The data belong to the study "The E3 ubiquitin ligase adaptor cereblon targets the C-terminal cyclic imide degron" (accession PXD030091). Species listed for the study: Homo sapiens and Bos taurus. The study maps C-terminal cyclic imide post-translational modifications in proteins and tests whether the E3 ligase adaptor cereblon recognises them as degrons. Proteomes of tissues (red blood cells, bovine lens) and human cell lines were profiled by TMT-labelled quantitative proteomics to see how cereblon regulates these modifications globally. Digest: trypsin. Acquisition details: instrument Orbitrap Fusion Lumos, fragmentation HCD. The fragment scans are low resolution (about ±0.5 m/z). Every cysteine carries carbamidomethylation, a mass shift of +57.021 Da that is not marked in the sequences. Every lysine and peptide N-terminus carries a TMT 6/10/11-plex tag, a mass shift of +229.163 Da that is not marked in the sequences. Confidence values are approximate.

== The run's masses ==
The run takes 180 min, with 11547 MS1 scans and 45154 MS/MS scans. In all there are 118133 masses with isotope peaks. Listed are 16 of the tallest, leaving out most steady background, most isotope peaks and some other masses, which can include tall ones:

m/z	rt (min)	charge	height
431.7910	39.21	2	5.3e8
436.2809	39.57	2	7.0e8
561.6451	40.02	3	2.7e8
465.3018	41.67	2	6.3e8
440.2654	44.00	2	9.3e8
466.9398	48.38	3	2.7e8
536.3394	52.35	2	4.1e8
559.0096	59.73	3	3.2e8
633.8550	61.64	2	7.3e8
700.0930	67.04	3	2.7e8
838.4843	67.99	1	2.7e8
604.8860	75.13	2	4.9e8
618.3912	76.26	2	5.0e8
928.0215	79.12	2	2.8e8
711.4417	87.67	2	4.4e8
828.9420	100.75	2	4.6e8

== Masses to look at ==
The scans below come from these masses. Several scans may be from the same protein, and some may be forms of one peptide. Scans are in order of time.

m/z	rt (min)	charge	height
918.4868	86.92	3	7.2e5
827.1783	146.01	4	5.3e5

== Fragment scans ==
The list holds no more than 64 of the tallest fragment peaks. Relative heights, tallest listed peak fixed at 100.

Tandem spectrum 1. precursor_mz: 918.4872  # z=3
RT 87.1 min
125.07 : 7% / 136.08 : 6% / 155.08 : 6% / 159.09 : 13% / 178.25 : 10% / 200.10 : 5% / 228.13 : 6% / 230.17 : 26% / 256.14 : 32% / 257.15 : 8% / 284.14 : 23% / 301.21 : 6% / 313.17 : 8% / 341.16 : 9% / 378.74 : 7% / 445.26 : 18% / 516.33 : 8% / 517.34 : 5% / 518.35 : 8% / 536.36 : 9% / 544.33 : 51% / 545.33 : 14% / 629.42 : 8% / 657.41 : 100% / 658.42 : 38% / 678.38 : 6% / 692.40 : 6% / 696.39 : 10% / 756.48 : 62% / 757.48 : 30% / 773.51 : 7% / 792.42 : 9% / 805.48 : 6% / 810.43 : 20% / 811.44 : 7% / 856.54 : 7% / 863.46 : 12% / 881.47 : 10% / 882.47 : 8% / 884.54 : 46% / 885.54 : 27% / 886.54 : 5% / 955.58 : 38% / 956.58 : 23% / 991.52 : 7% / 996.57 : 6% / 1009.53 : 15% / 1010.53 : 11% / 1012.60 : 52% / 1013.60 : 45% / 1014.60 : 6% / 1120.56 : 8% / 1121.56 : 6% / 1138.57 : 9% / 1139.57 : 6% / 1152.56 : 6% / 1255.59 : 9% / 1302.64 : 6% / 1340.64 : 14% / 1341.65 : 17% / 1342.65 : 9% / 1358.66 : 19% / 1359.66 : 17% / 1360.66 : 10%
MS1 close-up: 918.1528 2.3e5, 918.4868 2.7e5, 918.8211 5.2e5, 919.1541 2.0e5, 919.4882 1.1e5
Peptide candidates: {"AGADGGTPTDRYNSYNRPRPK at M+2": 0.98}
From: Zinc finger CCCH domain-containing protein 4 (ZC3H4, Q9UPT8, Homo sapiens)
Identified fragments:
  136.08 imm Y
  301.21 b1
  516.33 a4
  544.33 b4
  545.33 b4 iso1
  629.42 y3
  696.39 b12^2+
  856.54 b8
  996.57 y6

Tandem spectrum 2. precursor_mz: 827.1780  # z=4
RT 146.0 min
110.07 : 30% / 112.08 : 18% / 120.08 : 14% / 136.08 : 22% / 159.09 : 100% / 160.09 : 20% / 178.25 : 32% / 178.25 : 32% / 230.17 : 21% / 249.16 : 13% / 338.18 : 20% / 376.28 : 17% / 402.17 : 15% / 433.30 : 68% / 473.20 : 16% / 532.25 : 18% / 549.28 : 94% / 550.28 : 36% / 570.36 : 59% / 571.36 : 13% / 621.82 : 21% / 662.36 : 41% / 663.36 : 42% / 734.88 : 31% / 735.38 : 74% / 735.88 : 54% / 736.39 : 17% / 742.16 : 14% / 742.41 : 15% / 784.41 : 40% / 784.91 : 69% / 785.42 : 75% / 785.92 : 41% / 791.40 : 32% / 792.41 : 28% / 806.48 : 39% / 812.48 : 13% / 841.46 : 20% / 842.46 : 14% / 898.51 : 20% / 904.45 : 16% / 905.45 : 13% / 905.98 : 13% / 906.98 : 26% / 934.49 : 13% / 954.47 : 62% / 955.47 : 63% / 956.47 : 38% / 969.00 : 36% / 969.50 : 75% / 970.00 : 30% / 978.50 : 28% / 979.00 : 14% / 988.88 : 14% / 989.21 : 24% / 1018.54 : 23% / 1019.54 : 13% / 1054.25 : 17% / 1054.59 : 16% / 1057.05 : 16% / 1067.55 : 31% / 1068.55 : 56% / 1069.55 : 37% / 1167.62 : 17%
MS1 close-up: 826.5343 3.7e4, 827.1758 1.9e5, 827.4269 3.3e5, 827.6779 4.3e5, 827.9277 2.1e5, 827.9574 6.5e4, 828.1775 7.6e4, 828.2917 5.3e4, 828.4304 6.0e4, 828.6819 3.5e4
Peptide candidates: {"FHFNEIHSLNVLEGSWVLYELPNYR": 0.90}
From: Gamma-crystallin D (CRYGD, P08209)
Identified fragments:
  110.07 imm H
  120.08 imm F
  136.08 imm Y
  159.09 imm W
  338.18 y2
  532.25 y4-NH3
  549.28 y4
  550.28 y4 iso1
  621.82 b8^2+
  662.36 y5
  734.88 b10^2+
  784.41 b11^2+
  791.40 y6
  904.45 b5
  905.98 b13^2+
  934.49 b14^2+
  954.47 y7
  1067.55 y8
  1167.62 b18-H2O^2+

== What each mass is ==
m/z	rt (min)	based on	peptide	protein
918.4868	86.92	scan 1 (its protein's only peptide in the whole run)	AGADGGTPTDRYNSYNRPRPK at M+2	ZC3H4 (rests on one peptide)
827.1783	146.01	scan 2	FHFNEIHSLNVLEGSWVLYELPNYR	CRYGD